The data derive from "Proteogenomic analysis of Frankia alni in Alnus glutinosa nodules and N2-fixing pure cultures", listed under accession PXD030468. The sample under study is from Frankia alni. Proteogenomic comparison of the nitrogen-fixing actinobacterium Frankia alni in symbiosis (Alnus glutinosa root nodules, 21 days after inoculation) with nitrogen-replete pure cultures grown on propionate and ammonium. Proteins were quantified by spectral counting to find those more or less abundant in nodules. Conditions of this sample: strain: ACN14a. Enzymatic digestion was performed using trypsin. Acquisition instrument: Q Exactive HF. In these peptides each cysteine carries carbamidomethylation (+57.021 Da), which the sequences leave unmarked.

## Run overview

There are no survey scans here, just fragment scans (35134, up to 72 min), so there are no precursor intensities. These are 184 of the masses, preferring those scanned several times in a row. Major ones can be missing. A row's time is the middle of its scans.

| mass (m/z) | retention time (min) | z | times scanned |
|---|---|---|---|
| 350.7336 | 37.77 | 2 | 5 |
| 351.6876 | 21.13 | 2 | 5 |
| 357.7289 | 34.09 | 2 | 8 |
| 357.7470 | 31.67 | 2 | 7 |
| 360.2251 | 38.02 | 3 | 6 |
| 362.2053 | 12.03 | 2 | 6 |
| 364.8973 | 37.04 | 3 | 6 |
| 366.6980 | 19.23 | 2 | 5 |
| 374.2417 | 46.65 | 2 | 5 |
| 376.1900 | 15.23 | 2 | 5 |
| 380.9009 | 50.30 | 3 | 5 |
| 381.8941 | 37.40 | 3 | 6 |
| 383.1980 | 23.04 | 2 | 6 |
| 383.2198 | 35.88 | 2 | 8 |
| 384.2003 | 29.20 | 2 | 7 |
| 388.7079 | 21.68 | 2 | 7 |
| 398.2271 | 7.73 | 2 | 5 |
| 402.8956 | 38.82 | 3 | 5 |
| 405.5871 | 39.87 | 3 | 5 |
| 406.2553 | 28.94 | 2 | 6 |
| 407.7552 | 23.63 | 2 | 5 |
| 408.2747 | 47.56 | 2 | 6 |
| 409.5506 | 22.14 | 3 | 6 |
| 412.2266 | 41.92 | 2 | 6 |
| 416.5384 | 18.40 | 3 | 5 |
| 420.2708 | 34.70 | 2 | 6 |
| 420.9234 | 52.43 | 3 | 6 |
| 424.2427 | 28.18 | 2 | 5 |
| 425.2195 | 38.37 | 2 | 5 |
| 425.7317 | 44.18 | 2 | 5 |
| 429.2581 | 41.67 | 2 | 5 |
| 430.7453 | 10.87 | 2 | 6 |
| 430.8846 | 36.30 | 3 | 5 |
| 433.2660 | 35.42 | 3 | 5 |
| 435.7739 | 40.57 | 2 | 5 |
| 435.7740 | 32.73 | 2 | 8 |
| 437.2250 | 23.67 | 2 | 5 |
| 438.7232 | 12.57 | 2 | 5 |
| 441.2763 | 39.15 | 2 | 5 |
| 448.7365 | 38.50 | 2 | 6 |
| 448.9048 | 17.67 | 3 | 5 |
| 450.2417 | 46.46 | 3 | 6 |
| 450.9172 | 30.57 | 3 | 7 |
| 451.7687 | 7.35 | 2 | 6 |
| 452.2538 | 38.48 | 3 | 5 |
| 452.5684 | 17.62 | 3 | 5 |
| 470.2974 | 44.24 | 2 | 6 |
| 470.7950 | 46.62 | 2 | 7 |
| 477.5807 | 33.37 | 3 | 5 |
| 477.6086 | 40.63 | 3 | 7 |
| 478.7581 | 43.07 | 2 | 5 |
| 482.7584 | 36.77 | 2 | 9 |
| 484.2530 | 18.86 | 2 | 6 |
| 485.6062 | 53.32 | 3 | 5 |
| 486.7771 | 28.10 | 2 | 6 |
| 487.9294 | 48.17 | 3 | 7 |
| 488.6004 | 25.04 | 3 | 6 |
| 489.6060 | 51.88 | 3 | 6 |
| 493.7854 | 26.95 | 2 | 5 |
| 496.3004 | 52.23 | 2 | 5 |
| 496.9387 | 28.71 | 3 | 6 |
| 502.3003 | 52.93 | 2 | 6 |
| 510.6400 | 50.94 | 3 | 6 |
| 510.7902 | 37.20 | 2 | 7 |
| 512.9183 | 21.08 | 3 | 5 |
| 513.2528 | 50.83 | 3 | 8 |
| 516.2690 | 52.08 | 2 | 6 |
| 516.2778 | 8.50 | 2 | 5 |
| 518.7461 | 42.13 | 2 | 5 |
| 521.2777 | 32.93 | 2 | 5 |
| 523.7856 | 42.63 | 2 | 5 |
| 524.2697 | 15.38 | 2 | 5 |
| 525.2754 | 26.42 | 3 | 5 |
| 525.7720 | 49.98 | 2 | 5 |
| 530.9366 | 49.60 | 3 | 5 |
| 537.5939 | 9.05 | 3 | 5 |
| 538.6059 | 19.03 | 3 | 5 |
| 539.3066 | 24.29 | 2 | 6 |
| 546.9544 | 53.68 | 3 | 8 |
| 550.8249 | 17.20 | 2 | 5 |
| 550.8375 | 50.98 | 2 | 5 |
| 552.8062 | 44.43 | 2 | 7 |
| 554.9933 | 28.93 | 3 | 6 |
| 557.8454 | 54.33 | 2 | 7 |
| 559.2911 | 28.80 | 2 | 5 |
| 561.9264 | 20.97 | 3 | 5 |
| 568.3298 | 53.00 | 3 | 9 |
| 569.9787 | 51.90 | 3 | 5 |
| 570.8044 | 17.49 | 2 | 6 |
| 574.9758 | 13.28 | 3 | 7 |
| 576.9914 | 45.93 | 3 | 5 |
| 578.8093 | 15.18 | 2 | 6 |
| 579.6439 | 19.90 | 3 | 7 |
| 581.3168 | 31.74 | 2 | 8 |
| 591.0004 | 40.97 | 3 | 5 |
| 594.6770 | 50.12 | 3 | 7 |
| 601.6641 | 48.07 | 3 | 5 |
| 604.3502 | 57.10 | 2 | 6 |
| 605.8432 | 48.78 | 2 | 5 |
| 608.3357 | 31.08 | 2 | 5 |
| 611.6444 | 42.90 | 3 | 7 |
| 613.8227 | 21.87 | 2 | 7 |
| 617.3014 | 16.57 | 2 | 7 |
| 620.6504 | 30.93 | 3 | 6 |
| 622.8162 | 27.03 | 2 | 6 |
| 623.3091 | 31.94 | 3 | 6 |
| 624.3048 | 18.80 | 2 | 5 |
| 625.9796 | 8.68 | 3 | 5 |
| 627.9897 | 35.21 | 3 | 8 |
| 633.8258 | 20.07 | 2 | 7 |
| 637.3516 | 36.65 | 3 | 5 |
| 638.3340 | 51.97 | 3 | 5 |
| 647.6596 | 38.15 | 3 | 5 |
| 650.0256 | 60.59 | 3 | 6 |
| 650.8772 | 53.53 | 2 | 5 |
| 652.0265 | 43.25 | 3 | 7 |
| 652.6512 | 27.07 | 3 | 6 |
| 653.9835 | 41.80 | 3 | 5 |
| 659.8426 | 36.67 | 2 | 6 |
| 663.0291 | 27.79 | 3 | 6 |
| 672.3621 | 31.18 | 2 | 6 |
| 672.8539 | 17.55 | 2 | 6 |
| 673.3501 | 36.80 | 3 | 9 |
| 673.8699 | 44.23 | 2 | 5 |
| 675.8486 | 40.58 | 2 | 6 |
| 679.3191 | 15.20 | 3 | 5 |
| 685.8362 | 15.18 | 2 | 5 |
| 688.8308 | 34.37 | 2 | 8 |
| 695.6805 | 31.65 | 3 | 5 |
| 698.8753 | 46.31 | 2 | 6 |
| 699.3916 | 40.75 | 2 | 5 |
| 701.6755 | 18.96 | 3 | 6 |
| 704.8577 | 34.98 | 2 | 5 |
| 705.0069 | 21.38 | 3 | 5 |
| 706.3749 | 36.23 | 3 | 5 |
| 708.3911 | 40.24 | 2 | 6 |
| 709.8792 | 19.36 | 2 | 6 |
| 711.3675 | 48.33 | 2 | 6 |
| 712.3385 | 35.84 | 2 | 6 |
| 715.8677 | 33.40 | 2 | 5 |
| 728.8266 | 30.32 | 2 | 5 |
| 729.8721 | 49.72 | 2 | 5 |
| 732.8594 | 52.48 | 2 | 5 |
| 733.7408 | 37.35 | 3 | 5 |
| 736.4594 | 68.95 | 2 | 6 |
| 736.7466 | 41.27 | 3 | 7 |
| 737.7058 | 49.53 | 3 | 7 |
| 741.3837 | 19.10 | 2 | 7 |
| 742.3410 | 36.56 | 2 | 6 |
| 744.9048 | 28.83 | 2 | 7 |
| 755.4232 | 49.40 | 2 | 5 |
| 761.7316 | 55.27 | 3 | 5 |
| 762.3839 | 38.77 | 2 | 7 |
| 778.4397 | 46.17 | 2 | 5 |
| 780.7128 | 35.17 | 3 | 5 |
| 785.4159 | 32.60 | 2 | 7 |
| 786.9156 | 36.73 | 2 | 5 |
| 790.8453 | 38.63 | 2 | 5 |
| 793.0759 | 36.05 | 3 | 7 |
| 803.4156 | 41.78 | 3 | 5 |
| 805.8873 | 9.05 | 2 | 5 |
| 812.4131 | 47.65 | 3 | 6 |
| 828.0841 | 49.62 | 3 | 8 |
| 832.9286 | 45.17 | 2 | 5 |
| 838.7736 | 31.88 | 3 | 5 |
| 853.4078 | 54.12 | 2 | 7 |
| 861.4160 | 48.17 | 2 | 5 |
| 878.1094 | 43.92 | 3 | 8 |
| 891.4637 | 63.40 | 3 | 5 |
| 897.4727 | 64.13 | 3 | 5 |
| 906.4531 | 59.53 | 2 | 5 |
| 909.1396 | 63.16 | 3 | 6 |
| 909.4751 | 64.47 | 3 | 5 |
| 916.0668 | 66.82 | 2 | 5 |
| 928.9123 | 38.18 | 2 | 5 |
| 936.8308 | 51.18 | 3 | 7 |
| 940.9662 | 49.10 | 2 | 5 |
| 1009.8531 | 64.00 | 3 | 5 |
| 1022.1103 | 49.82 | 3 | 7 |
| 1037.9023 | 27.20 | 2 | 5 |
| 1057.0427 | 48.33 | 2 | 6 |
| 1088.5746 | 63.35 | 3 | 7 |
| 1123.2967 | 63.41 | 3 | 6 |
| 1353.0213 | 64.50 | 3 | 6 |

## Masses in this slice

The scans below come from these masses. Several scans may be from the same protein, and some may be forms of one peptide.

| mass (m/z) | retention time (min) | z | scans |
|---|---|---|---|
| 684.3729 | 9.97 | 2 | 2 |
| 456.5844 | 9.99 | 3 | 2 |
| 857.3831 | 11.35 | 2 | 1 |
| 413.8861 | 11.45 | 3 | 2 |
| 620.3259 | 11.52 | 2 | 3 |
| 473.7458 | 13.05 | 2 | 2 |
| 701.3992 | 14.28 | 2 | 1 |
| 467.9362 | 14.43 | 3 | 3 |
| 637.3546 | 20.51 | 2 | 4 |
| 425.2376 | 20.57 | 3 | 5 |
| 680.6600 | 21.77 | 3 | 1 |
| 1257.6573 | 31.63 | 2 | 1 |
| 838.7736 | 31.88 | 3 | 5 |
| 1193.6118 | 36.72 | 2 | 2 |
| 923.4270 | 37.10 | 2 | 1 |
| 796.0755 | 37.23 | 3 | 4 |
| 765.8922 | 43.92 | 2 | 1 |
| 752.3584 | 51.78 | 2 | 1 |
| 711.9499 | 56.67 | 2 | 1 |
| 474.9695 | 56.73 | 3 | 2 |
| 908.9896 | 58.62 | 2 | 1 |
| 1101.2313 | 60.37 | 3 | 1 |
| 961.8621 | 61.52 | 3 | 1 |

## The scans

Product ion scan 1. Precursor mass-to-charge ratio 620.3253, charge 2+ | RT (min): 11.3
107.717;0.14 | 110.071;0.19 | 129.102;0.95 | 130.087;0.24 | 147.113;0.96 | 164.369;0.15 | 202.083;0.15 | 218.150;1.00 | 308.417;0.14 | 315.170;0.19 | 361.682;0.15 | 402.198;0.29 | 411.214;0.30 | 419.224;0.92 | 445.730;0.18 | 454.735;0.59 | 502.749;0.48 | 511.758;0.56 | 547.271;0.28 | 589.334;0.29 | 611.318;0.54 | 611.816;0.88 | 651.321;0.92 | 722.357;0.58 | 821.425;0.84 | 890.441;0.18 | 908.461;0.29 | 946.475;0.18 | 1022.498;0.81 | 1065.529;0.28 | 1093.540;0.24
Annotated peaks: {"110.07": "immonium H", "129.10": "y1-H2O", "130.09": "y1-NH3", "147.11": "y1", "202.08": "int SN", "218.15": "y2", "315.17": "y3-NH3", "361.68": "b6^2", "402.20": "y4-NH3", "411.21": "b7^2", "419.22": "y4", "445.73": "b8-H2O^2", "454.74": "b8^2", "502.75": "b9-H2O^2", "511.76": "b9^2", "547.27": "b10^2", "589.33": "y6", "611.32": "parent-H2O^2", "611.82": "parent-NH3^2", "651.32": "b5", "722.36": "b6", "821.43": "b7", "890.44": "b8-H2O", "908.46": "b8", "946.48": "y9", "1022.50": "b9", "1093.54": "b10"}
Interpretation: HRIEDAVSNAK
Confidence: 99%

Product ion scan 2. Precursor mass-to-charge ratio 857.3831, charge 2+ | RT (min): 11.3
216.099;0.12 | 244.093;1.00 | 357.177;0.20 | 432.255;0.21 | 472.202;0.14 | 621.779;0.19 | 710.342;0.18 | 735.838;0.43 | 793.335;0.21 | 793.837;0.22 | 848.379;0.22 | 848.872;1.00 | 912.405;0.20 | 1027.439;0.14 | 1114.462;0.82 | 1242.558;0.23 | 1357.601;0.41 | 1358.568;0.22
Annotated peaks: {"216.10": "a2", "244.09": "b2", "357.18": "b3", "432.26": "y3", "472.20": "b4", "621.78": "y10^2", "710.34": "y5", "735.84": "y12^2", "848.38": "parent-H2O^2", "848.87": "parent-NH3^2", "912.41": "y7", "1027.44": "y8", "1114.46": "y9", "1242.56": "y10", "1357.60": "y11"}
Interpretation: NEIDKSDSDYDREK
Confidence: 99%

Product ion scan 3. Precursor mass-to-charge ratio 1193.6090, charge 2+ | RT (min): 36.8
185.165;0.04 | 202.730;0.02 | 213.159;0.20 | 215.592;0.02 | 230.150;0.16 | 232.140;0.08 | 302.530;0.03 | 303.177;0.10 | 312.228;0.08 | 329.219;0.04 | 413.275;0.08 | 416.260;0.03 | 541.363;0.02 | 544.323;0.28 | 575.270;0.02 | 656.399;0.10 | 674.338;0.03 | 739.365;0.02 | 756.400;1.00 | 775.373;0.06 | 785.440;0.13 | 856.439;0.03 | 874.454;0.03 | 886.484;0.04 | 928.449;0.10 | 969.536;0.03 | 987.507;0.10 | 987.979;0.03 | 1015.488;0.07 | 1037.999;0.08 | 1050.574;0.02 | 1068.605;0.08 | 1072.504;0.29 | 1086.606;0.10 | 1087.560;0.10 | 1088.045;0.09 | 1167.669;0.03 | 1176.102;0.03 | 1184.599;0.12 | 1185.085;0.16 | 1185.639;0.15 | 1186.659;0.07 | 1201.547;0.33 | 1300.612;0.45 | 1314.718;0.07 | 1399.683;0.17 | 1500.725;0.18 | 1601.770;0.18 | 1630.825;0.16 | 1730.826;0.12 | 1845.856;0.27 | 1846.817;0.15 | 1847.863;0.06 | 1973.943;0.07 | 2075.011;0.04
Annotated peaks: {"185.17": "a2", "213.16": "b2", "230.15": "int TK", "232.14": "y2", "303.18": "y3", "312.23": "b3", "329.22": "int VTK", "413.28": "b4", "416.26": "y4", "541.36": "b5", "544.32": "y5", "656.40": "b6", "739.37": "y7-NH3", "756.40": "y7", "785.44": "b7", "886.48": "b8", "928.45": "y9", "969.54": "b9-H2O", "1015.49": "y10", "1038.00": "y20^2", "1068.61": "b10-H2O", "1072.50": "y11", "1086.61": "b10", "1167.67": "b11-H2O", "1184.60": "parent-H2O^2", "1185.09": "parent-NH3^2", "1201.55": "y12", "1300.61": "y13", "1314.72": "b12", "1399.68": "y14", "1500.73": "y15", "1601.77": "y16", "1630.83": "b16", "1730.83": "y17", "1845.86": "y18", "1973.94": "y19", "2075.01": "y20"}
Interpretation: IVVTKDETTVVEGSGDPDQIAGR
Confidence: 99%

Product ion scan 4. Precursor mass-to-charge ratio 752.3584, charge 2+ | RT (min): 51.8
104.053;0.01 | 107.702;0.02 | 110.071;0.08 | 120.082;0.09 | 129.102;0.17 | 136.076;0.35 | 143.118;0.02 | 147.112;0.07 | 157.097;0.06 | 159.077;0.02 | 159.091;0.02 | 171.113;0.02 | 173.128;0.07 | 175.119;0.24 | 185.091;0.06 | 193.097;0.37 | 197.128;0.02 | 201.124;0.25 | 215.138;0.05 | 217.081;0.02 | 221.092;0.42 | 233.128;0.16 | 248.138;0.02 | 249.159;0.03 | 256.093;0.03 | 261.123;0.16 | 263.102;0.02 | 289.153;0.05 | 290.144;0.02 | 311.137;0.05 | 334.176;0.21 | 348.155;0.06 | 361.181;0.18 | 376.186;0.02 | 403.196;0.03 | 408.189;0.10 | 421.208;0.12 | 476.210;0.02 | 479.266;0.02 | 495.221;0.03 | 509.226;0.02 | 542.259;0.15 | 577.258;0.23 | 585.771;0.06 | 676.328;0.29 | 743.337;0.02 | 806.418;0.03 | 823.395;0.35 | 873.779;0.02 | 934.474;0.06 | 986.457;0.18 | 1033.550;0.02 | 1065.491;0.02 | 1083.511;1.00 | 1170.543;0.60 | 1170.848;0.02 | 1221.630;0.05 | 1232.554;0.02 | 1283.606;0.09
Annotated peaks: {"120.08": "immonium F", "136.08": "immonium Y", "157.10": "int SP-CO", "173.13": "int IS-CO", "175.12": "y1", "185.09": "int SP", "193.10": "a2", "201.12": "int IS", "217.08": "int TD", "221.09": "b2", "233.13": "int PY-CO", "261.12": "int PY", "290.14": "y2", "311.14": "int YF", "334.18": "b3", "348.16": "int SPY", "361.18": "y3", "403.20": "b4-H2O", "408.19": "int PYF", "421.21": "b4", "476.21": "y4", "495.22": "int SPYF", "542.26": "y9^2", "577.26": "y5", "585.77": "y10^2", "676.33": "y6", "823.40": "y7", "986.46": "y8", "1065.49": "y9-H2O", "1083.51": "y9", "1170.54": "y10"}
Interpretation: GYISPYFVTDADR
Confidence: 99%

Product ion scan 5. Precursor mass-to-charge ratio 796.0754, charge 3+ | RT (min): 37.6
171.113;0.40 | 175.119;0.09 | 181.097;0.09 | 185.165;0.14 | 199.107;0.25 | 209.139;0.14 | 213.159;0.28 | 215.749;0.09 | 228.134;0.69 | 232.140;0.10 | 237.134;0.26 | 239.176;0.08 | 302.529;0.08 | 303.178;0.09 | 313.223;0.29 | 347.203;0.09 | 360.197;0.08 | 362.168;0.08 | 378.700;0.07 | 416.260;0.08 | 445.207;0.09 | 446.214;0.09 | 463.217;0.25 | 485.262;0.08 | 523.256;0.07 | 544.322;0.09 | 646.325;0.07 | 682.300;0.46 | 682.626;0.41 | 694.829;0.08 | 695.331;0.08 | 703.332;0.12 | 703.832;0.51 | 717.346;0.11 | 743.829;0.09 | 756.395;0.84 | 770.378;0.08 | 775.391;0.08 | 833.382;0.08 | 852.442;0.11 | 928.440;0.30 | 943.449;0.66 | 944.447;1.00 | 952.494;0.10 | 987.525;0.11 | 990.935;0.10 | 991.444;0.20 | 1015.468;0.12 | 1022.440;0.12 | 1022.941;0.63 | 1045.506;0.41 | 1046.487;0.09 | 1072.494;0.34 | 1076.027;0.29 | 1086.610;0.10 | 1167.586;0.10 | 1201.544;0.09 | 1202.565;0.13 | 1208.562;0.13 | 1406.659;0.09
Same neutral mass as scan 3, at another charge. Recurring here: that scan's y3, y4, y5, y7, y9, y10, y11 and y12.
Annotated peaks: {"175.12": "y1", "185.17": "a2", "213.16": "b2", "232.14": "y2", "303.18": "y3", "378.70": "y7^2", "416.26": "y4", "485.26": "b9-H2O^2", "544.32": "y5", "756.40": "y7", "928.44": "y9", "987.53": "b9", "1015.47": "y10", "1072.49": "y11", "1086.61": "b10", "1201.54": "y12"}
Interpretation: IVVTKDETTVVEGSGDPDQIAGR
Confidence: 99%

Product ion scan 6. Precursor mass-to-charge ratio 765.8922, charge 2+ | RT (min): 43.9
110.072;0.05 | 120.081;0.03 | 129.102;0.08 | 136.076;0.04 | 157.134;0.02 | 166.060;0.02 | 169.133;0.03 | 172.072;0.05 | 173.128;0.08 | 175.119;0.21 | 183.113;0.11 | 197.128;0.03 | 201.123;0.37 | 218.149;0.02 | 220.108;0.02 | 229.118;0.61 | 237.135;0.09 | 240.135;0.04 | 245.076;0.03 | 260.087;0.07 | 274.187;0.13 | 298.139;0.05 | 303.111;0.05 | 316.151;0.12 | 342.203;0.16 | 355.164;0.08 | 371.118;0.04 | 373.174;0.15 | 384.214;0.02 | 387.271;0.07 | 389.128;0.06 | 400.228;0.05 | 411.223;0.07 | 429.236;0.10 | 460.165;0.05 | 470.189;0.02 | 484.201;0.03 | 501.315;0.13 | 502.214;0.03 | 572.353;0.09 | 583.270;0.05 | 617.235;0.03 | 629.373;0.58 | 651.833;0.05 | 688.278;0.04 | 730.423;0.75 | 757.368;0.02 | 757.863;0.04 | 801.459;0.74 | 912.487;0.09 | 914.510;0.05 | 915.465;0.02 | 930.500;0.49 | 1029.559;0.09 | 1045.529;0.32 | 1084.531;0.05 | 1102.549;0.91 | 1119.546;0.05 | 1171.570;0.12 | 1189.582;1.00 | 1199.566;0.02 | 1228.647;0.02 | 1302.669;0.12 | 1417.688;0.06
Annotated peaks: {"175.12": "y1", "201.12": "a2", "229.12": "b2", "245.08": "int DE", "260.09": "int SGD", "274.19": "y2", "298.14": "int DLS-H2O", "316.15": "int DLS", "342.20": "b3", "373.17": "int DLSG", "387.27": "y3", "389.13": "int SGDE", "411.22": "b4-H2O", "429.24": "b4", "501.32": "y4", "572.35": "y5", "583.27": "b6-H2O", "629.37": "y6", "651.83": "y13^2", "730.42": "y7", "801.46": "y8", "912.49": "y9-H2O", "930.50": "y9", "1045.53": "y10", "1084.53": "y11-H2O", "1102.55": "y11", "1171.57": "y12-H2O", "1189.58": "y12", "1302.67": "y13", "1417.69": "y14"}
Interpretation: LDLSGDEATGANIVR
Confidence: 99%

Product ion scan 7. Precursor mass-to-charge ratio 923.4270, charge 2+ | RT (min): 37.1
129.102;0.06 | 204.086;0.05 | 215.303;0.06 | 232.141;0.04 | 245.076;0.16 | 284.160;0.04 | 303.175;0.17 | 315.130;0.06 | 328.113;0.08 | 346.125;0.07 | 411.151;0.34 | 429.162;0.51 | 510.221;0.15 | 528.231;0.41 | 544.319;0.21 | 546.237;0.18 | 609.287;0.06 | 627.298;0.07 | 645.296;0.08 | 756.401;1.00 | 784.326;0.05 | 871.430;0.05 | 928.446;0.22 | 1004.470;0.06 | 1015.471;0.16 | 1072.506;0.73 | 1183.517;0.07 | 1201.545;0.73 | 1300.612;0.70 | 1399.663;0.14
Against scan 3, the neutral mass is about 540.36 Da lighter. The peaks in common include scan 3's y5, y7, y9, y10, y11, y12, y13 and y14. Moved by the same mass: scan 3's b7 to 245.08 (b2 here), b8 to 346.13 (b3 here), b10 to 546.24 (b5 here).
Annotated peaks: {"232.14": "y2", "245.08": "b2", "303.18": "y3", "328.11": "b3-H2O", "346.13": "b3", "429.16": "b4-H2O", "528.23": "b5-H2O", "544.32": "y5", "546.24": "b5", "627.30": "b6-H2O", "645.30": "b6", "756.40": "y7", "871.43": "y8", "928.45": "y9", "1015.47": "y10", "1072.51": "y11", "1183.52": "y12-H2O", "1201.55": "y12", "1300.61": "y13", "1399.66": "y14"}
Interpretation: DETTVVEGSGDPDQIAGR
Confidence: 99%

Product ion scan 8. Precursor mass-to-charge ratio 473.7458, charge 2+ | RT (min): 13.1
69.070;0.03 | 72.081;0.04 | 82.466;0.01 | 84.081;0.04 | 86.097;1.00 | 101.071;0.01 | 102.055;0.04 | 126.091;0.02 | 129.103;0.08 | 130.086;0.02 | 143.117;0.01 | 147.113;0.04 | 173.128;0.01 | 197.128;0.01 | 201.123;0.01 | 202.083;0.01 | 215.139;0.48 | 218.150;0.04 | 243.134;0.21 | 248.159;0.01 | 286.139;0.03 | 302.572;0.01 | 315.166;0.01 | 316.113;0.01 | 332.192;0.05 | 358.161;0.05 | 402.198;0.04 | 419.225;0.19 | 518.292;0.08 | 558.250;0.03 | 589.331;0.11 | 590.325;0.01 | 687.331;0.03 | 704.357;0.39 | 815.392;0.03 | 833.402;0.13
Against scan 1, this peptide measures about 293.16 Da lighter. The peaks in common include that scan's y1, y2, y4 and y6. Shifted by that mass: that scan's b5 to 358.16 (b3 here).
Annotated peaks: {"72.08": "immonium V", "84.08": "immonium K-NH3", "86.10": "immonium L/I", "102.06": "immonium E", "129.10": "y1-H2O", "130.09": "y1-NH3", "147.11": "y1", "201.12": "y2-NH3", "202.08": "int SN", "215.14": "a2", "218.15": "y2", "243.13": "b2", "286.14": "int DAV", "315.17": "y3-NH3", "316.11": "int EDA", "332.19": "y3", "358.16": "b3", "402.20": "y4-NH3", "419.23": "y4", "518.29": "y5", "589.33": "y6", "687.33": "y7-NH3", "704.36": "y7", "815.39": "y8-H2O", "833.40": "y8"}
Interpretation: IEDAVSNAK
Confidence: 99%

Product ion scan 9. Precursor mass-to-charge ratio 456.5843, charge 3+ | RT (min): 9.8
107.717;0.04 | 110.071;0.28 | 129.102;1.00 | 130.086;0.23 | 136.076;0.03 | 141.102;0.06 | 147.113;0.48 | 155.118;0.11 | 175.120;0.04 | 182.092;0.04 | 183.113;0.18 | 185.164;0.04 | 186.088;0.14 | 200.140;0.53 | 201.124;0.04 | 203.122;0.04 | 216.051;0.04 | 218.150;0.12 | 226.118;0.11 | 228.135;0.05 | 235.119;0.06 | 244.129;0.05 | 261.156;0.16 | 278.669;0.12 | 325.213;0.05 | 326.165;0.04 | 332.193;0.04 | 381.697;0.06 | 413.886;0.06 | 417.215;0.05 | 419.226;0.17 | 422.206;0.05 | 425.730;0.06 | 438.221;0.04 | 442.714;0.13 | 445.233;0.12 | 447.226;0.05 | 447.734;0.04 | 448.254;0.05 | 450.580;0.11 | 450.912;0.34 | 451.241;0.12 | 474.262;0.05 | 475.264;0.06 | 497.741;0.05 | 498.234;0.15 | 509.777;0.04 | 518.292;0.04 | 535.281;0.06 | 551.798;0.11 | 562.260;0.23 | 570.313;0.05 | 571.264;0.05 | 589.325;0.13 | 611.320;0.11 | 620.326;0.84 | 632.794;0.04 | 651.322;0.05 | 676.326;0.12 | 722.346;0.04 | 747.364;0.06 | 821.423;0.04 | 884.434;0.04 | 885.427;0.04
Compared with scan 1, the neutral mass is about 128.10 Da heavier. The peaks in common include scan 1's y1, y2, y4 and y6. Moved by the same mass, divided by the ion's charge: that scan's b6^2 to 425.73 (b7^2 here), b7^2 to 475.26 (b8^2 here), b10^2 to 611.32 (b11^2 here).
Annotated peaks: {"110.07": "immonium H", "129.10": "y1-H2O", "130.09": "y1-NH3", "147.11": "y1", "186.09": "int NA", "200.14": "y2-H2O", "201.12": "y2-NH3", "203.12": "b3-NH3^2", "218.15": "y2", "332.19": "y3", "381.70": "b6-NH3^2", "413.89": "y11^3", "417.22": "b7-NH3^2", "419.23": "y4", "425.73": "b7^2", "450.58": "parent-H2O^3", "450.91": "parent-NH3^3", "475.26": "b8^2", "509.78": "b9-H2O^2", "518.29": "y5", "551.80": "y10^2", "589.33": "y6", "611.32": "b11^2", "620.33": "y11^2"}
Interpretation: KHRIEDAVSNAK
Confidence: 99%

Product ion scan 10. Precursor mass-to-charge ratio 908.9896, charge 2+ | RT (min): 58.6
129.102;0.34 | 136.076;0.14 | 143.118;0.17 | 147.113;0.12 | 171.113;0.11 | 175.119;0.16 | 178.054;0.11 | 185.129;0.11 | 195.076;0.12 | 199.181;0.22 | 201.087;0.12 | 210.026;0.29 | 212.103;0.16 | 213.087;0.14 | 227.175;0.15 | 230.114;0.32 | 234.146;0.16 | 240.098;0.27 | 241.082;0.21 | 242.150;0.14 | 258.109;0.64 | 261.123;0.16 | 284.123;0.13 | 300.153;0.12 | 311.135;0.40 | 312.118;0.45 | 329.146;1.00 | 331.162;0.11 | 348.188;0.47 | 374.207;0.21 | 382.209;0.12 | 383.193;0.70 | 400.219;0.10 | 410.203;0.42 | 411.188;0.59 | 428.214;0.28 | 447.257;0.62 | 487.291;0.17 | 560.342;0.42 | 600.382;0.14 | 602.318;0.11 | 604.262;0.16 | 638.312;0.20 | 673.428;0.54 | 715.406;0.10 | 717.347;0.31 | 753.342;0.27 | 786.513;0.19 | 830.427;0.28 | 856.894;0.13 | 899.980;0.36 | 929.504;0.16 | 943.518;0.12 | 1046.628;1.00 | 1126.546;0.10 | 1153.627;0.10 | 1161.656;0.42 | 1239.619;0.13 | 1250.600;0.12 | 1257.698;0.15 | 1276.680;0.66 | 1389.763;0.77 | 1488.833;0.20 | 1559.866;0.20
Annotated peaks: {"129.10": "y1-H2O", "136.08": "immonium Y", "143.12": "int AV-CO", "147.11": "y1", "171.11": "int AV", "199.18": "int IL-CO", "201.09": "int EA", "213.09": "int DP", "227.18": "int IL", "230.11": "a2", "234.15": "y2", "240.10": "b2-H2O", "241.08": "b2-NH3", "258.11": "b2", "261.12": "int PY", "311.14": "b3-H2O", "312.12": "b3-NH3", "329.15": "b3", "331.16": "y3-NH3", "348.19": "y3", "374.21": "int PYI", "400.22": "a4", "410.20": "b4-H2O", "411.19": "b4-NH3", "428.21": "b4", "447.26": "y4", "487.29": "int PYIL", "560.34": "y5", "638.31": "b6-H2O", "673.43": "y6", "753.34": "b7-H2O", "786.51": "y7", "899.98": "parent-H2O^2", "1046.63": "y9", "1126.55": "b10-H2O", "1161.66": "y10", "1239.62": "b11-H2O", "1276.68": "y11", "1389.76": "y12", "1488.83": "y13", "1559.87": "y14"}
Interpretation: QEAVLDDPYILIVNSK
Confidence: 99%

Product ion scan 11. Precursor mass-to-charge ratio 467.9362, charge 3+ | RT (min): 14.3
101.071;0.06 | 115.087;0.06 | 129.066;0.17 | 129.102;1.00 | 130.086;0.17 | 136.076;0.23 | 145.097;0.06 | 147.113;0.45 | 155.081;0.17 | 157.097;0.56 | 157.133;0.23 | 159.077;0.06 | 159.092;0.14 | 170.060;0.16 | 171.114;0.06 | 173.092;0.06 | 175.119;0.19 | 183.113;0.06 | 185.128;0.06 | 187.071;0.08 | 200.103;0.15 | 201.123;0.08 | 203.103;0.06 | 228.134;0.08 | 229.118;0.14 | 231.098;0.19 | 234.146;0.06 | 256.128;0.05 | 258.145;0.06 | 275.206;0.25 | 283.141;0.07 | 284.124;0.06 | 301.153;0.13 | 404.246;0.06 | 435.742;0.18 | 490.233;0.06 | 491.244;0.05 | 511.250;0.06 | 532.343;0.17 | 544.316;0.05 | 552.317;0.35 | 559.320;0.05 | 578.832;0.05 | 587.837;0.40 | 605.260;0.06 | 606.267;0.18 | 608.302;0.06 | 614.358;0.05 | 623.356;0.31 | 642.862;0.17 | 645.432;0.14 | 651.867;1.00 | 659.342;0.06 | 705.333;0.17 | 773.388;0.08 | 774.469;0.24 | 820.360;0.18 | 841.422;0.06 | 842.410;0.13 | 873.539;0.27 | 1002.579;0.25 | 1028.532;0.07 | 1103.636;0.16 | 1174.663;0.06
Annotated peaks: {"101.07": "int GA-CO", "129.07": "int GA", "129.10": "a2", "130.09": "y1-NH3", "145.10": "int AT-CO", "147.11": "y1", "155.08": "int AT-H2O", "157.10": "b2", "173.09": "int AT", "200.10": "int GAA", "201.12": "int EV-CO", "203.10": "int TE-CO", "228.13": "b3", "229.12": "int EV", "231.10": "int TE", "258.15": "int KE", "275.21": "y2", "404.25": "y3", "511.25": "b6-H2O", "532.34": "y4", "552.32": "y9^2", "578.83": "y10-H2O^2", "587.84": "y10^2", "614.36": "y11-H2O^2", "623.36": "y11^2", "642.86": "y12-H2O^2", "645.43": "y5", "651.87": "y12^2", "774.47": "y6", "873.54": "y7", "1002.58": "y8", "1103.64": "y9", "1174.66": "y10"}
Interpretation: VGAATEVELKEKK
Confidence: 99%

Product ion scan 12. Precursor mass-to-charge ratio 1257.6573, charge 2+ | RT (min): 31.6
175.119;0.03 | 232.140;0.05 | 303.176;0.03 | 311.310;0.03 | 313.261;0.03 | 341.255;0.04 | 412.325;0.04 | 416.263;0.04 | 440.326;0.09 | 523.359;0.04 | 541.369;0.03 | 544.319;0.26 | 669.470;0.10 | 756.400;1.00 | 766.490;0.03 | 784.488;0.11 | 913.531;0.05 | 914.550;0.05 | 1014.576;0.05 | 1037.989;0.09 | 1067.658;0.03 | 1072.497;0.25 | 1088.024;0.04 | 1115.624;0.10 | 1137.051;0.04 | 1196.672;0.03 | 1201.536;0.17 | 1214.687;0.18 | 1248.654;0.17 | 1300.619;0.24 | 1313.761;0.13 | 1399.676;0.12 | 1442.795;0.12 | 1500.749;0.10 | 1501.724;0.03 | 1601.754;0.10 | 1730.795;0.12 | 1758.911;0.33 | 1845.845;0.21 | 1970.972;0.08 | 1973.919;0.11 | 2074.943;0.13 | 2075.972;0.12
Relative to scan 5, this peptide measures about 128.10 Da heavier. The peaks in common include scan 5's y1, y2, y3, y4, y5, y7, y11 and y12. Moved by the same mass: scan 5's b2 to 341.26 (b3 here), b9 to 1115.62 (b10 here), b10 to 1214.69 (b11 here).
Annotated peaks: {"175.12": "y1", "232.14": "y2", "303.18": "y3", "313.26": "a3", "341.26": "b3", "412.33": "a4", "416.26": "y4", "440.33": "b4", "523.36": "b5-H2O", "541.37": "b5", "544.32": "y5", "669.47": "b6", "756.40": "y7", "766.49": "b7-H2O", "784.49": "b7", "913.53": "b8", "1014.58": "b9", "1037.99": "y20^2", "1072.50": "y11", "1115.62": "b10", "1137.05": "y22^2", "1196.67": "b11-H2O", "1201.54": "y12", "1214.69": "b11", "1248.65": "parent-H2O^2", "1300.62": "y13", "1313.76": "b12", "1399.68": "y14", "1442.80": "b13", "1500.75": "y15", "1601.75": "y16", "1730.80": "y17", "1758.91": "b17", "1845.85": "y18", "1970.97": "b19", "1973.92": "y19"}
Interpretation: KIVVTKDETTVVEGSGDPDQIAGR
Confidence: 99%

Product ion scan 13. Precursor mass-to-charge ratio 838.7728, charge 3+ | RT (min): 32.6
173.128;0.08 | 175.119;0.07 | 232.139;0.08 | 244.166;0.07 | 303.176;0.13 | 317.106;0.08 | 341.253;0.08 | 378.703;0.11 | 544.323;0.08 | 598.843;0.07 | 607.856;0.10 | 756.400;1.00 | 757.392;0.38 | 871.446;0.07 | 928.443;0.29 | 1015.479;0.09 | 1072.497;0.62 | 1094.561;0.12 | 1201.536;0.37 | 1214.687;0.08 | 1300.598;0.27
Same neutral mass as scan 12, at another charge. Recurring here: scan 12's y1, y2, y3, y5, y7, y11, y12 and y13.
Annotated peaks: {"175.12": "y1", "232.14": "y2", "303.18": "y3", "317.11": "int GSGD", "341.25": "b3", "378.70": "y7^2", "544.32": "y5", "598.84": "b11-H2O^2", "607.86": "b11^2", "756.40": "y7", "871.45": "b17-NH3^2", "928.44": "y9", "1015.48": "y10", "1072.50": "y11", "1201.54": "y12", "1214.69": "b11", "1300.60": "y13"}
Interpretation: KIVVTKDETTVVEGSGDPDQIAGR
Confidence: 90%

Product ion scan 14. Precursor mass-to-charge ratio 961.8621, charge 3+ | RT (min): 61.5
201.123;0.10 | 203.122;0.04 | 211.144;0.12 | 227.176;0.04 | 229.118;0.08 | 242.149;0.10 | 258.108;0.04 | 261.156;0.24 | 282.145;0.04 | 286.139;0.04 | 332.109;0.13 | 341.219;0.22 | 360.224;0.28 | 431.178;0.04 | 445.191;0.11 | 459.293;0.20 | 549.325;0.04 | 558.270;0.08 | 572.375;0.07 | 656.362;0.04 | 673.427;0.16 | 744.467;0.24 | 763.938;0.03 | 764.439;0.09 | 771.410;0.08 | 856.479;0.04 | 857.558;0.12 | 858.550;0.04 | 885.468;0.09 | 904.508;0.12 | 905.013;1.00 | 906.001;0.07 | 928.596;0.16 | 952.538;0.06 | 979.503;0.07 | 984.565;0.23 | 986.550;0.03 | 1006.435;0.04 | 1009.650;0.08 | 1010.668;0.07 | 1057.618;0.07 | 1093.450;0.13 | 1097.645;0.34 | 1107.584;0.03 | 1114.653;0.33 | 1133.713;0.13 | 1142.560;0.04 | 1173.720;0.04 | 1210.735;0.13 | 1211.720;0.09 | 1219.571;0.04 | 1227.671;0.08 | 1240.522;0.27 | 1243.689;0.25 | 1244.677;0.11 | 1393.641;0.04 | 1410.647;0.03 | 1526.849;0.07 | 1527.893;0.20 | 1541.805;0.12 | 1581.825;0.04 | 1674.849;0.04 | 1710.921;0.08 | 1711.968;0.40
Annotated peaks: {"203.12": "a2", "258.11": "int GEA", "261.16": "y2", "286.14": "int VEG", "332.11": "int SED", "360.22": "y3", "431.18": "int SEDV", "445.19": "int ISED", "459.29": "y4", "549.33": "b10^2", "572.38": "y5", "673.43": "y6", "744.47": "y7", "771.41": "b14^2", "857.56": "y8", "885.47": "b16^2", "928.60": "y9", "984.57": "b9", "1057.62": "y10", "1097.65": "b10", "1114.65": "y11", "1210.74": "b11", "1243.69": "y12", "1541.81": "b14"}
Interpretation: VMQTSKPLVIISEDVEGEALATLVVNK
Confidence: 99%

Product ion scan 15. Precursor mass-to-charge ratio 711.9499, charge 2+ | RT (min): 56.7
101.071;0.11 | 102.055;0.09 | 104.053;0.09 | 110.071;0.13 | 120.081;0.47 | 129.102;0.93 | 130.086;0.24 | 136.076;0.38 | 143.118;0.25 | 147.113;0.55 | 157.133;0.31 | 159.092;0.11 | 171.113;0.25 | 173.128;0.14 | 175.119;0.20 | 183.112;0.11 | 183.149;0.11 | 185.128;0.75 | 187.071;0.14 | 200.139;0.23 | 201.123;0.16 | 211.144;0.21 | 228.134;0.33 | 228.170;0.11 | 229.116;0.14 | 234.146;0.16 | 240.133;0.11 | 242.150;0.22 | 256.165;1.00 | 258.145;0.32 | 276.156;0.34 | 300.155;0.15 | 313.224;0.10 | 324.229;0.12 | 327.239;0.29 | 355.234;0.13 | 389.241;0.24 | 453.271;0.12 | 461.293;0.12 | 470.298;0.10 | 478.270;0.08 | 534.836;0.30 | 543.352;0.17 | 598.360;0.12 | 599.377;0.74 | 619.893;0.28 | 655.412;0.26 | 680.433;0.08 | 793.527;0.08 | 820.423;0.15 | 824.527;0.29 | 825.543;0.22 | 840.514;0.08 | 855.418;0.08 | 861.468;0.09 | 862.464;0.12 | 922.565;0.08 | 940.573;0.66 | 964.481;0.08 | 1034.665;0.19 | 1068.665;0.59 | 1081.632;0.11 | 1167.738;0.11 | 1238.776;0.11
Annotated peaks: {"102.06": "immonium E", "129.10": "y1-H2O", "130.09": "y1-NH3", "143.12": "int AV-CO", "147.11": "y1", "157.13": "a2", "171.11": "int AV", "183.15": "int LP-CO", "185.13": "b2", "211.14": "int LP", "228.17": "a3", "242.15": "int AAV", "256.17": "b3", "258.15": "y2-H2O", "276.16": "y2", "324.23": "int LLP", "327.24": "a4", "355.23": "b4", "389.24": "y3", "453.27": "int PLLE", "461.29": "b9^2", "470.30": "int KDLL", "534.84": "y9^2", "598.36": "b6", "599.38": "y5", "619.89": "y11^2", "655.41": "y12^2", "824.53": "b8", "825.54": "y7", "922.57": "y8-H2O", "940.57": "y8", "1034.67": "b10", "1068.67": "y9", "1167.74": "y10", "1238.78": "y11"}
Interpretation: IAAVKDLLPLLEK
Confidence: 99%

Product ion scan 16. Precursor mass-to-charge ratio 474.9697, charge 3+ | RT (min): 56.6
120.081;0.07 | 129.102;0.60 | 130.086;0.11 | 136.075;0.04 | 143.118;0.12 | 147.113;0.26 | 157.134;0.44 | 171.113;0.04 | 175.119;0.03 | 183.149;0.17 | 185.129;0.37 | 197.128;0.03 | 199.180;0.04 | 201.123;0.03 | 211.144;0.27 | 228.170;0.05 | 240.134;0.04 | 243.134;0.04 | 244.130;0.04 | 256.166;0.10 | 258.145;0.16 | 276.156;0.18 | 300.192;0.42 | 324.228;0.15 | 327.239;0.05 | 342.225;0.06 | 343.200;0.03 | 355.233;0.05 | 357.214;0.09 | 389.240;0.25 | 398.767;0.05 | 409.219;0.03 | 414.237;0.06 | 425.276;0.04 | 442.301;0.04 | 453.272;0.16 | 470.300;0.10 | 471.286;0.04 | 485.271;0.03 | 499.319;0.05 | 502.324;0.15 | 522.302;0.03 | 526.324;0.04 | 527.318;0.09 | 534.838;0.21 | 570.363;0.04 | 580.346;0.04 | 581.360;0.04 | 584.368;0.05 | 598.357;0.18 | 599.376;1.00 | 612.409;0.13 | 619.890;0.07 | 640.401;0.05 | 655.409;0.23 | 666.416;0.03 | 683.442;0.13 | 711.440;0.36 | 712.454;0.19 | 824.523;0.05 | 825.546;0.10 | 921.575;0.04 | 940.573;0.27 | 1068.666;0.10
The same neutral mass as scan 15, in a different charge state and at about the same time. Recurring here: scan 15's y3, y5, y7, y8, y9, y9^2, y11^2 and y12^2.
Annotated peaks: {"129.10": "y1-H2O", "130.09": "y1-NH3", "143.12": "int AV-CO", "147.11": "y1", "157.13": "a2", "171.11": "int AV", "183.15": "int LP-CO", "185.13": "b2", "211.14": "int LP", "228.17": "a3", "243.13": "int LE", "244.13": "int KD", "256.17": "b3", "258.15": "y2-H2O", "276.16": "y2", "300.19": "y5^2", "324.23": "int LLP", "327.24": "a4", "343.20": "int VKD", "355.23": "b4", "357.21": "int KDL", "389.24": "y3", "414.24": "int AVKD", "453.27": "int PLLE", "470.30": "int KDLL", "502.32": "y4", "526.32": "y9-NH3^2", "534.84": "y9^2", "570.36": "a6", "580.35": "b6-H2O", "584.37": "y10^2", "598.36": "b6", "599.38": "y5", "619.89": "y11^2", "655.41": "y12^2", "683.44": "a7", "711.44": "b7", "712.45": "y6", "824.52": "b8", "825.55": "y7", "921.58": "b9", "940.57": "y8", "1068.67": "y9"}
Interpretation: IAAVKDLLPLLEK
Confidence: 99%

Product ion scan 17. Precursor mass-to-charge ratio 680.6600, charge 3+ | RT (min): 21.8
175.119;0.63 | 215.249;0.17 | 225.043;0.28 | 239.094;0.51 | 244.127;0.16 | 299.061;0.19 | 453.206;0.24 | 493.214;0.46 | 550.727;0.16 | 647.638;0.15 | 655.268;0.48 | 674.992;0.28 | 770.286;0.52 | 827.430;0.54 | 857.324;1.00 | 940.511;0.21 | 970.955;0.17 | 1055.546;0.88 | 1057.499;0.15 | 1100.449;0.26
Annotated peaks: {"175.12": "y1", "244.13": "int DK", "453.21": "y3", "493.21": "y8^2", "550.73": "y9^2", "647.64": "y16^3", "655.27": "y5", "674.99": "parent-NH3^3", "770.29": "y6", "827.43": "b7", "857.32": "y7", "940.51": "b8", "970.96": "y16^2", "1055.55": "b9", "1100.45": "y9"}
Interpretation: VSQIRNEIDKSDSDYDR
Confidence: 99%

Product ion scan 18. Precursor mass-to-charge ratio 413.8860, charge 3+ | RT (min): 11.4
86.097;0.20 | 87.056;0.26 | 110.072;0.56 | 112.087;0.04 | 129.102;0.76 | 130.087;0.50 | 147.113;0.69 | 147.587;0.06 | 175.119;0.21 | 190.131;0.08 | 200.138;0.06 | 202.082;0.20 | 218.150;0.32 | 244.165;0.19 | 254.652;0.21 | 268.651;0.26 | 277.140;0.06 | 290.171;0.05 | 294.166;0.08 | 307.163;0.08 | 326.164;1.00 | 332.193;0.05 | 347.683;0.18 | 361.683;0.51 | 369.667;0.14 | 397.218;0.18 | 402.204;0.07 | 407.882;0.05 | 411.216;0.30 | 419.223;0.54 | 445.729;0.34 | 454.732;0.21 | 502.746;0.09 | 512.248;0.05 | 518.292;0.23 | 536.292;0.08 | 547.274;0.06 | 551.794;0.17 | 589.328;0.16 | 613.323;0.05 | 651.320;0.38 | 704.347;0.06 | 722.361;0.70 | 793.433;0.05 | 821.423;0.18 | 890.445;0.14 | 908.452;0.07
The same neutral mass as scan 1, in a different charge state and at about the same time. Recurring here: that scan's b7^2, b8, b8^2, b10^2, y1, y2, y4 and y6.
Annotated peaks: {"86.10": "immonium L/I", "87.06": "immonium N", "110.07": "immonium H", "112.09": "immonium R-NH3", "129.10": "y1-H2O", "130.09": "y1-NH3", "147.11": "y1", "147.59": "b2^2", "200.14": "y2-H2O", "202.08": "int SN", "218.15": "y2", "268.65": "b4^2", "277.14": "b2-NH3", "294.17": "b2", "326.16": "b5^2", "332.19": "y3", "361.68": "b6^2", "407.88": "parent-H2O^3", "411.22": "b7^2", "419.22": "y4", "445.73": "b8-H2O^2", "454.73": "b8^2", "502.75": "b9-H2O^2", "518.29": "y5", "536.29": "b4", "547.27": "b10^2", "551.79": "y10^2", "589.33": "y6", "651.32": "b5", "704.35": "y7", "722.36": "b6", "793.43": "a7", "821.42": "b7", "890.45": "b8-H2O", "908.45": "b8"}
Interpretation: HRIEDAVSNAK
Confidence: 99%

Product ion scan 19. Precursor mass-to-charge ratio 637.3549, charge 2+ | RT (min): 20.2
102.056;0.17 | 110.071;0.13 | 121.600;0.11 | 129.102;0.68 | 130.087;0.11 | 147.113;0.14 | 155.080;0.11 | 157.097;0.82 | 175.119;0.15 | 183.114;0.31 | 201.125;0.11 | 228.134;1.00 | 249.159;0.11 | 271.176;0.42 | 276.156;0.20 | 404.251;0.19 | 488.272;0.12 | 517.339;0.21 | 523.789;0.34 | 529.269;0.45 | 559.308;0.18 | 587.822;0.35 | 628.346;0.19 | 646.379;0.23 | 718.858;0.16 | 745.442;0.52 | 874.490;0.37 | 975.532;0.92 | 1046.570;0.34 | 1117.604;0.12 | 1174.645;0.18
Relative to scan 11, this peptide measures about 128.09 Da lighter. Shared peaks include scan 11's b2, b3 and y1. Moved by the same mass: scan 11's y3 to 276.16 (y2 here), y4 to 404.25 (y3 here), y5 to 517.34 (y4 here), y6 to 646.38 (y5 here), y7 to 745.44 (y6 here).
Annotated peaks: {"102.06": "immonium E", "129.10": "a2", "130.09": "y1-NH3", "147.11": "y1", "157.10": "b2", "228.13": "b3", "276.16": "y2", "404.25": "y3", "488.27": "y8^2", "517.34": "y4", "523.79": "y9^2", "529.27": "b6", "559.31": "y10^2", "587.82": "y11^2", "628.35": "parent-H2O^2", "646.38": "y5", "745.44": "y6", "874.49": "y7", "975.53": "y8", "1046.57": "y9", "1117.60": "y10", "1174.65": "y11"}
Interpretation: VGAATEVELKEK
Confidence: 99%

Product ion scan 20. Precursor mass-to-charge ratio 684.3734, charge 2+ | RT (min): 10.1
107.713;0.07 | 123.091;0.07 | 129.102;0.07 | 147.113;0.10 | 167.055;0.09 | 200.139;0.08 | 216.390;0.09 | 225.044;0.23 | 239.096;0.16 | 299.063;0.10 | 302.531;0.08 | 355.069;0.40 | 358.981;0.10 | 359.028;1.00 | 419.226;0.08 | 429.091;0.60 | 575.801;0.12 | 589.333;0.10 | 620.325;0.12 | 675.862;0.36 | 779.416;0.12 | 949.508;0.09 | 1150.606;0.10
The same neutral mass as scan 9, at another charge and at about the same time. The peaks in common include that scan's y1, y4, y6 and y11^2.
Annotated peaks: {"129.10": "y1-H2O", "147.11": "y1", "200.14": "y2-H2O", "419.23": "y4", "575.80": "b10^2", "589.33": "y6", "620.33": "y11^2", "675.86": "parent-NH3^2", "779.42": "b6", "949.51": "b8", "1150.61": "b10"}
Interpretation: KHRIEDAVSNAK
Confidence: 90%

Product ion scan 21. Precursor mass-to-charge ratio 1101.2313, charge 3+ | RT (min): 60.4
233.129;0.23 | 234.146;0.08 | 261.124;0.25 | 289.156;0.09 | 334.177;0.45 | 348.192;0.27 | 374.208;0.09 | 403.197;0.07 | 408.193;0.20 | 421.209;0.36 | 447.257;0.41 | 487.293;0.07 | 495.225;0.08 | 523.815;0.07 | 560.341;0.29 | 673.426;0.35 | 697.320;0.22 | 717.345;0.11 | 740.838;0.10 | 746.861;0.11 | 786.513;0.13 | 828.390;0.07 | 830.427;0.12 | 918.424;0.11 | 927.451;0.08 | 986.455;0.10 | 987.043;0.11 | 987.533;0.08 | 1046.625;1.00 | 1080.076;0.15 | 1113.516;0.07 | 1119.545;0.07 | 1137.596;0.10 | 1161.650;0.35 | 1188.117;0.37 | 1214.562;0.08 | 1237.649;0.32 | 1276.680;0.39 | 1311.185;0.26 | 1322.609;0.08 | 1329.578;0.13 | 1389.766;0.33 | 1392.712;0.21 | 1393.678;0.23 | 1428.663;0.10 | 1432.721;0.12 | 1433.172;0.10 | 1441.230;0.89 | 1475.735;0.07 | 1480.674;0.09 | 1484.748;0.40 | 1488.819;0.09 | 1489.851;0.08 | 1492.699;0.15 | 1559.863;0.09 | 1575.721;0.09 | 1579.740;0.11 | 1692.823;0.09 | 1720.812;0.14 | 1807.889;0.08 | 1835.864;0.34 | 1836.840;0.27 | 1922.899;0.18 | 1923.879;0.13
Relative to scan 10, this peptide measures about 1484.71 Da heavier. Shared peaks include scan 10's y6, y7, y9, y10, y11, y12, y13 and y14.
Annotated peaks: {"233.13": "int PY-CO", "234.15": "y2", "261.12": "int PY", "334.18": "b3", "348.19": "y3", "374.21": "int PYI", "403.20": "b4-H2O", "408.19": "int PYF", "421.21": "b4", "447.26": "y4", "487.29": "int PYIL", "495.23": "int SPYF", "523.82": "y9^2", "560.34": "y5", "673.43": "y6", "786.51": "y7", "828.39": "b7", "927.45": "b8", "987.04": "y17^2", "1046.63": "y9", "1080.08": "y19^2", "1137.60": "y20^2", "1161.65": "y10", "1188.12": "y21^2", "1214.56": "b11", "1237.65": "y22^2", "1276.68": "y11", "1311.19": "y23^2", "1329.58": "b12", "1389.77": "y12", "1392.71": "y24^2", "1432.72": "y25-NH3^2", "1441.23": "y25^2", "1475.74": "y26-H2O^2", "1484.75": "y26^2", "1488.82": "y13", "1559.86": "y14"}
Interpretation: GYISPYFVTDADRQEAVLDDPYILIVNSK
Confidence: 99%

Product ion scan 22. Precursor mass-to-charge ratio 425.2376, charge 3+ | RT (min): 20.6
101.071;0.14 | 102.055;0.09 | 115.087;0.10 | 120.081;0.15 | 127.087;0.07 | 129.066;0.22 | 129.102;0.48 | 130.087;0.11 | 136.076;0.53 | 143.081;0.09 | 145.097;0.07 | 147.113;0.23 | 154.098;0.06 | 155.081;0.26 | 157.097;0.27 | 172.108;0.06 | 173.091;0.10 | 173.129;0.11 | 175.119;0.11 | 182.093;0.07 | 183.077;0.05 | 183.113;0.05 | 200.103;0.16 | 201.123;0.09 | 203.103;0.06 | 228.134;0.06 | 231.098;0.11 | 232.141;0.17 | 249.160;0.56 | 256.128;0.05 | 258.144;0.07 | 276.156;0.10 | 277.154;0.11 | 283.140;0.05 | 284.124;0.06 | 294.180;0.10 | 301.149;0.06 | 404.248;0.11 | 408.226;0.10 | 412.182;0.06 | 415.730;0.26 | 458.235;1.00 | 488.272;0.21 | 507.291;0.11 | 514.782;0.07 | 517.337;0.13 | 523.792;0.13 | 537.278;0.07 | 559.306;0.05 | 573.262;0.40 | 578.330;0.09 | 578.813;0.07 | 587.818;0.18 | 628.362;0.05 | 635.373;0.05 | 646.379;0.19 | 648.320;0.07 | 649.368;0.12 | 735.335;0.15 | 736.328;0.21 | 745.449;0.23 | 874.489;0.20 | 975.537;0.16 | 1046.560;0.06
Same neutral mass as scan 19, at another charge and at about the same time. Shared peaks include scan 19's y6, y7, y8, y8^2, y9, y9^2, y10^2 and y11^2.
Annotated peaks: {"102.06": "immonium E", "129.10": "a2", "130.09": "y1-NH3", "147.11": "y1", "157.10": "b2", "200.10": "int GAA", "228.13": "b3", "258.14": "y2-H2O", "276.16": "y2", "301.15": "int GAAT", "404.25": "y3", "488.27": "y8^2", "514.78": "y9-H2O^2", "517.34": "y4", "523.79": "y9^2", "559.31": "y10^2", "578.81": "y11-H2O^2", "587.82": "y11^2", "628.36": "y5-H2O", "646.38": "y5", "745.45": "y6", "874.49": "y7", "975.54": "y8", "1046.56": "y9"}
Interpretation: VGAATEVELKEK
Confidence: 99%

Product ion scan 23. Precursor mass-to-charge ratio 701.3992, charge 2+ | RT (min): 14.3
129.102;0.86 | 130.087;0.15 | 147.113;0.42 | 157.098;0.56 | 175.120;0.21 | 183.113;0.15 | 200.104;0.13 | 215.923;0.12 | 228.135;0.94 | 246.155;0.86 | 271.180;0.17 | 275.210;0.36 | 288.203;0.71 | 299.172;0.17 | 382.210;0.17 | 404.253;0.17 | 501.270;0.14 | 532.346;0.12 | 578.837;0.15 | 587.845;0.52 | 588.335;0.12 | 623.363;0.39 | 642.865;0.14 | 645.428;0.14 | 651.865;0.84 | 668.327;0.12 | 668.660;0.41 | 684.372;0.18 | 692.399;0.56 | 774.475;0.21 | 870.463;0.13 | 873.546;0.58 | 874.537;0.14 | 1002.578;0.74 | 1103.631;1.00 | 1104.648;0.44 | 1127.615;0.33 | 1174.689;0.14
Same neutral mass as scan 11, at another charge and at about the same time. Recurring here: scan 11's y6, y7, y8, y9, y10, y10^2, y11^2 and y12^2.
Annotated peaks: {"129.10": "a2", "130.09": "y1-NH3", "147.11": "y1", "157.10": "b2", "200.10": "int GAA", "228.14": "b3", "271.18": "a4", "275.21": "y2", "299.17": "b4", "382.21": "b5-H2O", "404.25": "y3", "532.35": "y4", "578.84": "y10-H2O^2", "587.85": "y10^2", "623.36": "y11^2", "642.87": "y12-H2O^2", "645.43": "y5", "651.87": "y12^2", "692.40": "parent-H2O^2", "774.48": "y6", "870.46": "b9", "873.55": "y7", "1002.58": "y8", "1103.63": "y9", "1127.62": "b11", "1174.69": "y10"}
Interpretation: VGAATEVELKEKK
Confidence: 99%

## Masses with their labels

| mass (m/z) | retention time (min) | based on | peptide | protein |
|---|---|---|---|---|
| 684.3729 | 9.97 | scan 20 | KHRIEDAVSNAK | groEL4 (or a close relative) |
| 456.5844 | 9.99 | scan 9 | KHRIEDAVSNAK | groEL4 (or a close relative) |
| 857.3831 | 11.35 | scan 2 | NEIDKSDSDYDREK | groEL4 (or a close relative) |
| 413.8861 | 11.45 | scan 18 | HRIEDAVSNAK | groEL4 (or a close relative) |
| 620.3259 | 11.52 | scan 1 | HRIEDAVSNAK | groEL4 (or a close relative) |
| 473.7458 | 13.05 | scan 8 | IEDAVSNAK | groEL4 (or a close relative) |
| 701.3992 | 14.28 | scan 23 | VGAATEVELKEKK | groEL4 (or a close relative) |
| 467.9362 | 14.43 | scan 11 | VGAATEVELKEKK | groEL4 (or a close relative) |
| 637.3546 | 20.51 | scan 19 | VGAATEVELKEK | groEL4 (or a close relative) |
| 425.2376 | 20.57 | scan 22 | VGAATEVELKEK | groEL4 (or a close relative) |
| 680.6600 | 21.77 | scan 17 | VSQIRNEIDKSDSDYDR | groEL4 (or a close relative) |
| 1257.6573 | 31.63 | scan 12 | KIVVTKDETTVVEGSGDPDQIAGR | groEL4 (or a close relative) |
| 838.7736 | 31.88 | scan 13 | KIVVTKDETTVVEGSGDPDQIAGR | groEL4 (or a close relative) |
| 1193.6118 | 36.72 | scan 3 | IVVTKDETTVVEGSGDPDQIAGR | groEL4 (or a close relative) |
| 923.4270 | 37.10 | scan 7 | DETTVVEGSGDPDQIAGR | groEL4 (or a close relative) |
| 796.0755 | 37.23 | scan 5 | IVVTKDETTVVEGSGDPDQIAGR | groEL4 (or a close relative) |
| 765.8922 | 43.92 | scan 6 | LDLSGDEATGANIVR | groEL4 (or a close relative) |
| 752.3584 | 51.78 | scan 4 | GYISPYFVTDADR | groEL4 (or a close relative) |
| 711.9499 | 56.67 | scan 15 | IAAVKDLLPLLEK | groEL4 (or a close relative) |
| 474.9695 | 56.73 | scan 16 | IAAVKDLLPLLEK | groEL4 (or a close relative) |
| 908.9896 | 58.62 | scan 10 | QEAVLDDPYILIVNSK | groEL4 (or a close relative) |
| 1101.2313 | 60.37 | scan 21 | GYISPYFVTDADRQEAVLDDPYILIVNSK | groEL4 (or a close relative) |
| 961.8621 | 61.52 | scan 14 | VMQTSKPLVIISEDVEGEALATLVVNK | groEL4 (or a close relative) |

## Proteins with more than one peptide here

- Scans 1, 2, 3, 4, 5, 6, 7, 8, 9, 10, 11, 12, 13, 14, 15, 16, 17, 18, 19, 20, 21, 22 and 23: 16 peptides of Chaperonin GroEL 4 (groEL4, Q0RB64). These scans cover residues 196-264, 320-362, 379-402 and 428-442 of its 540 residues. Each could also come from a close relative.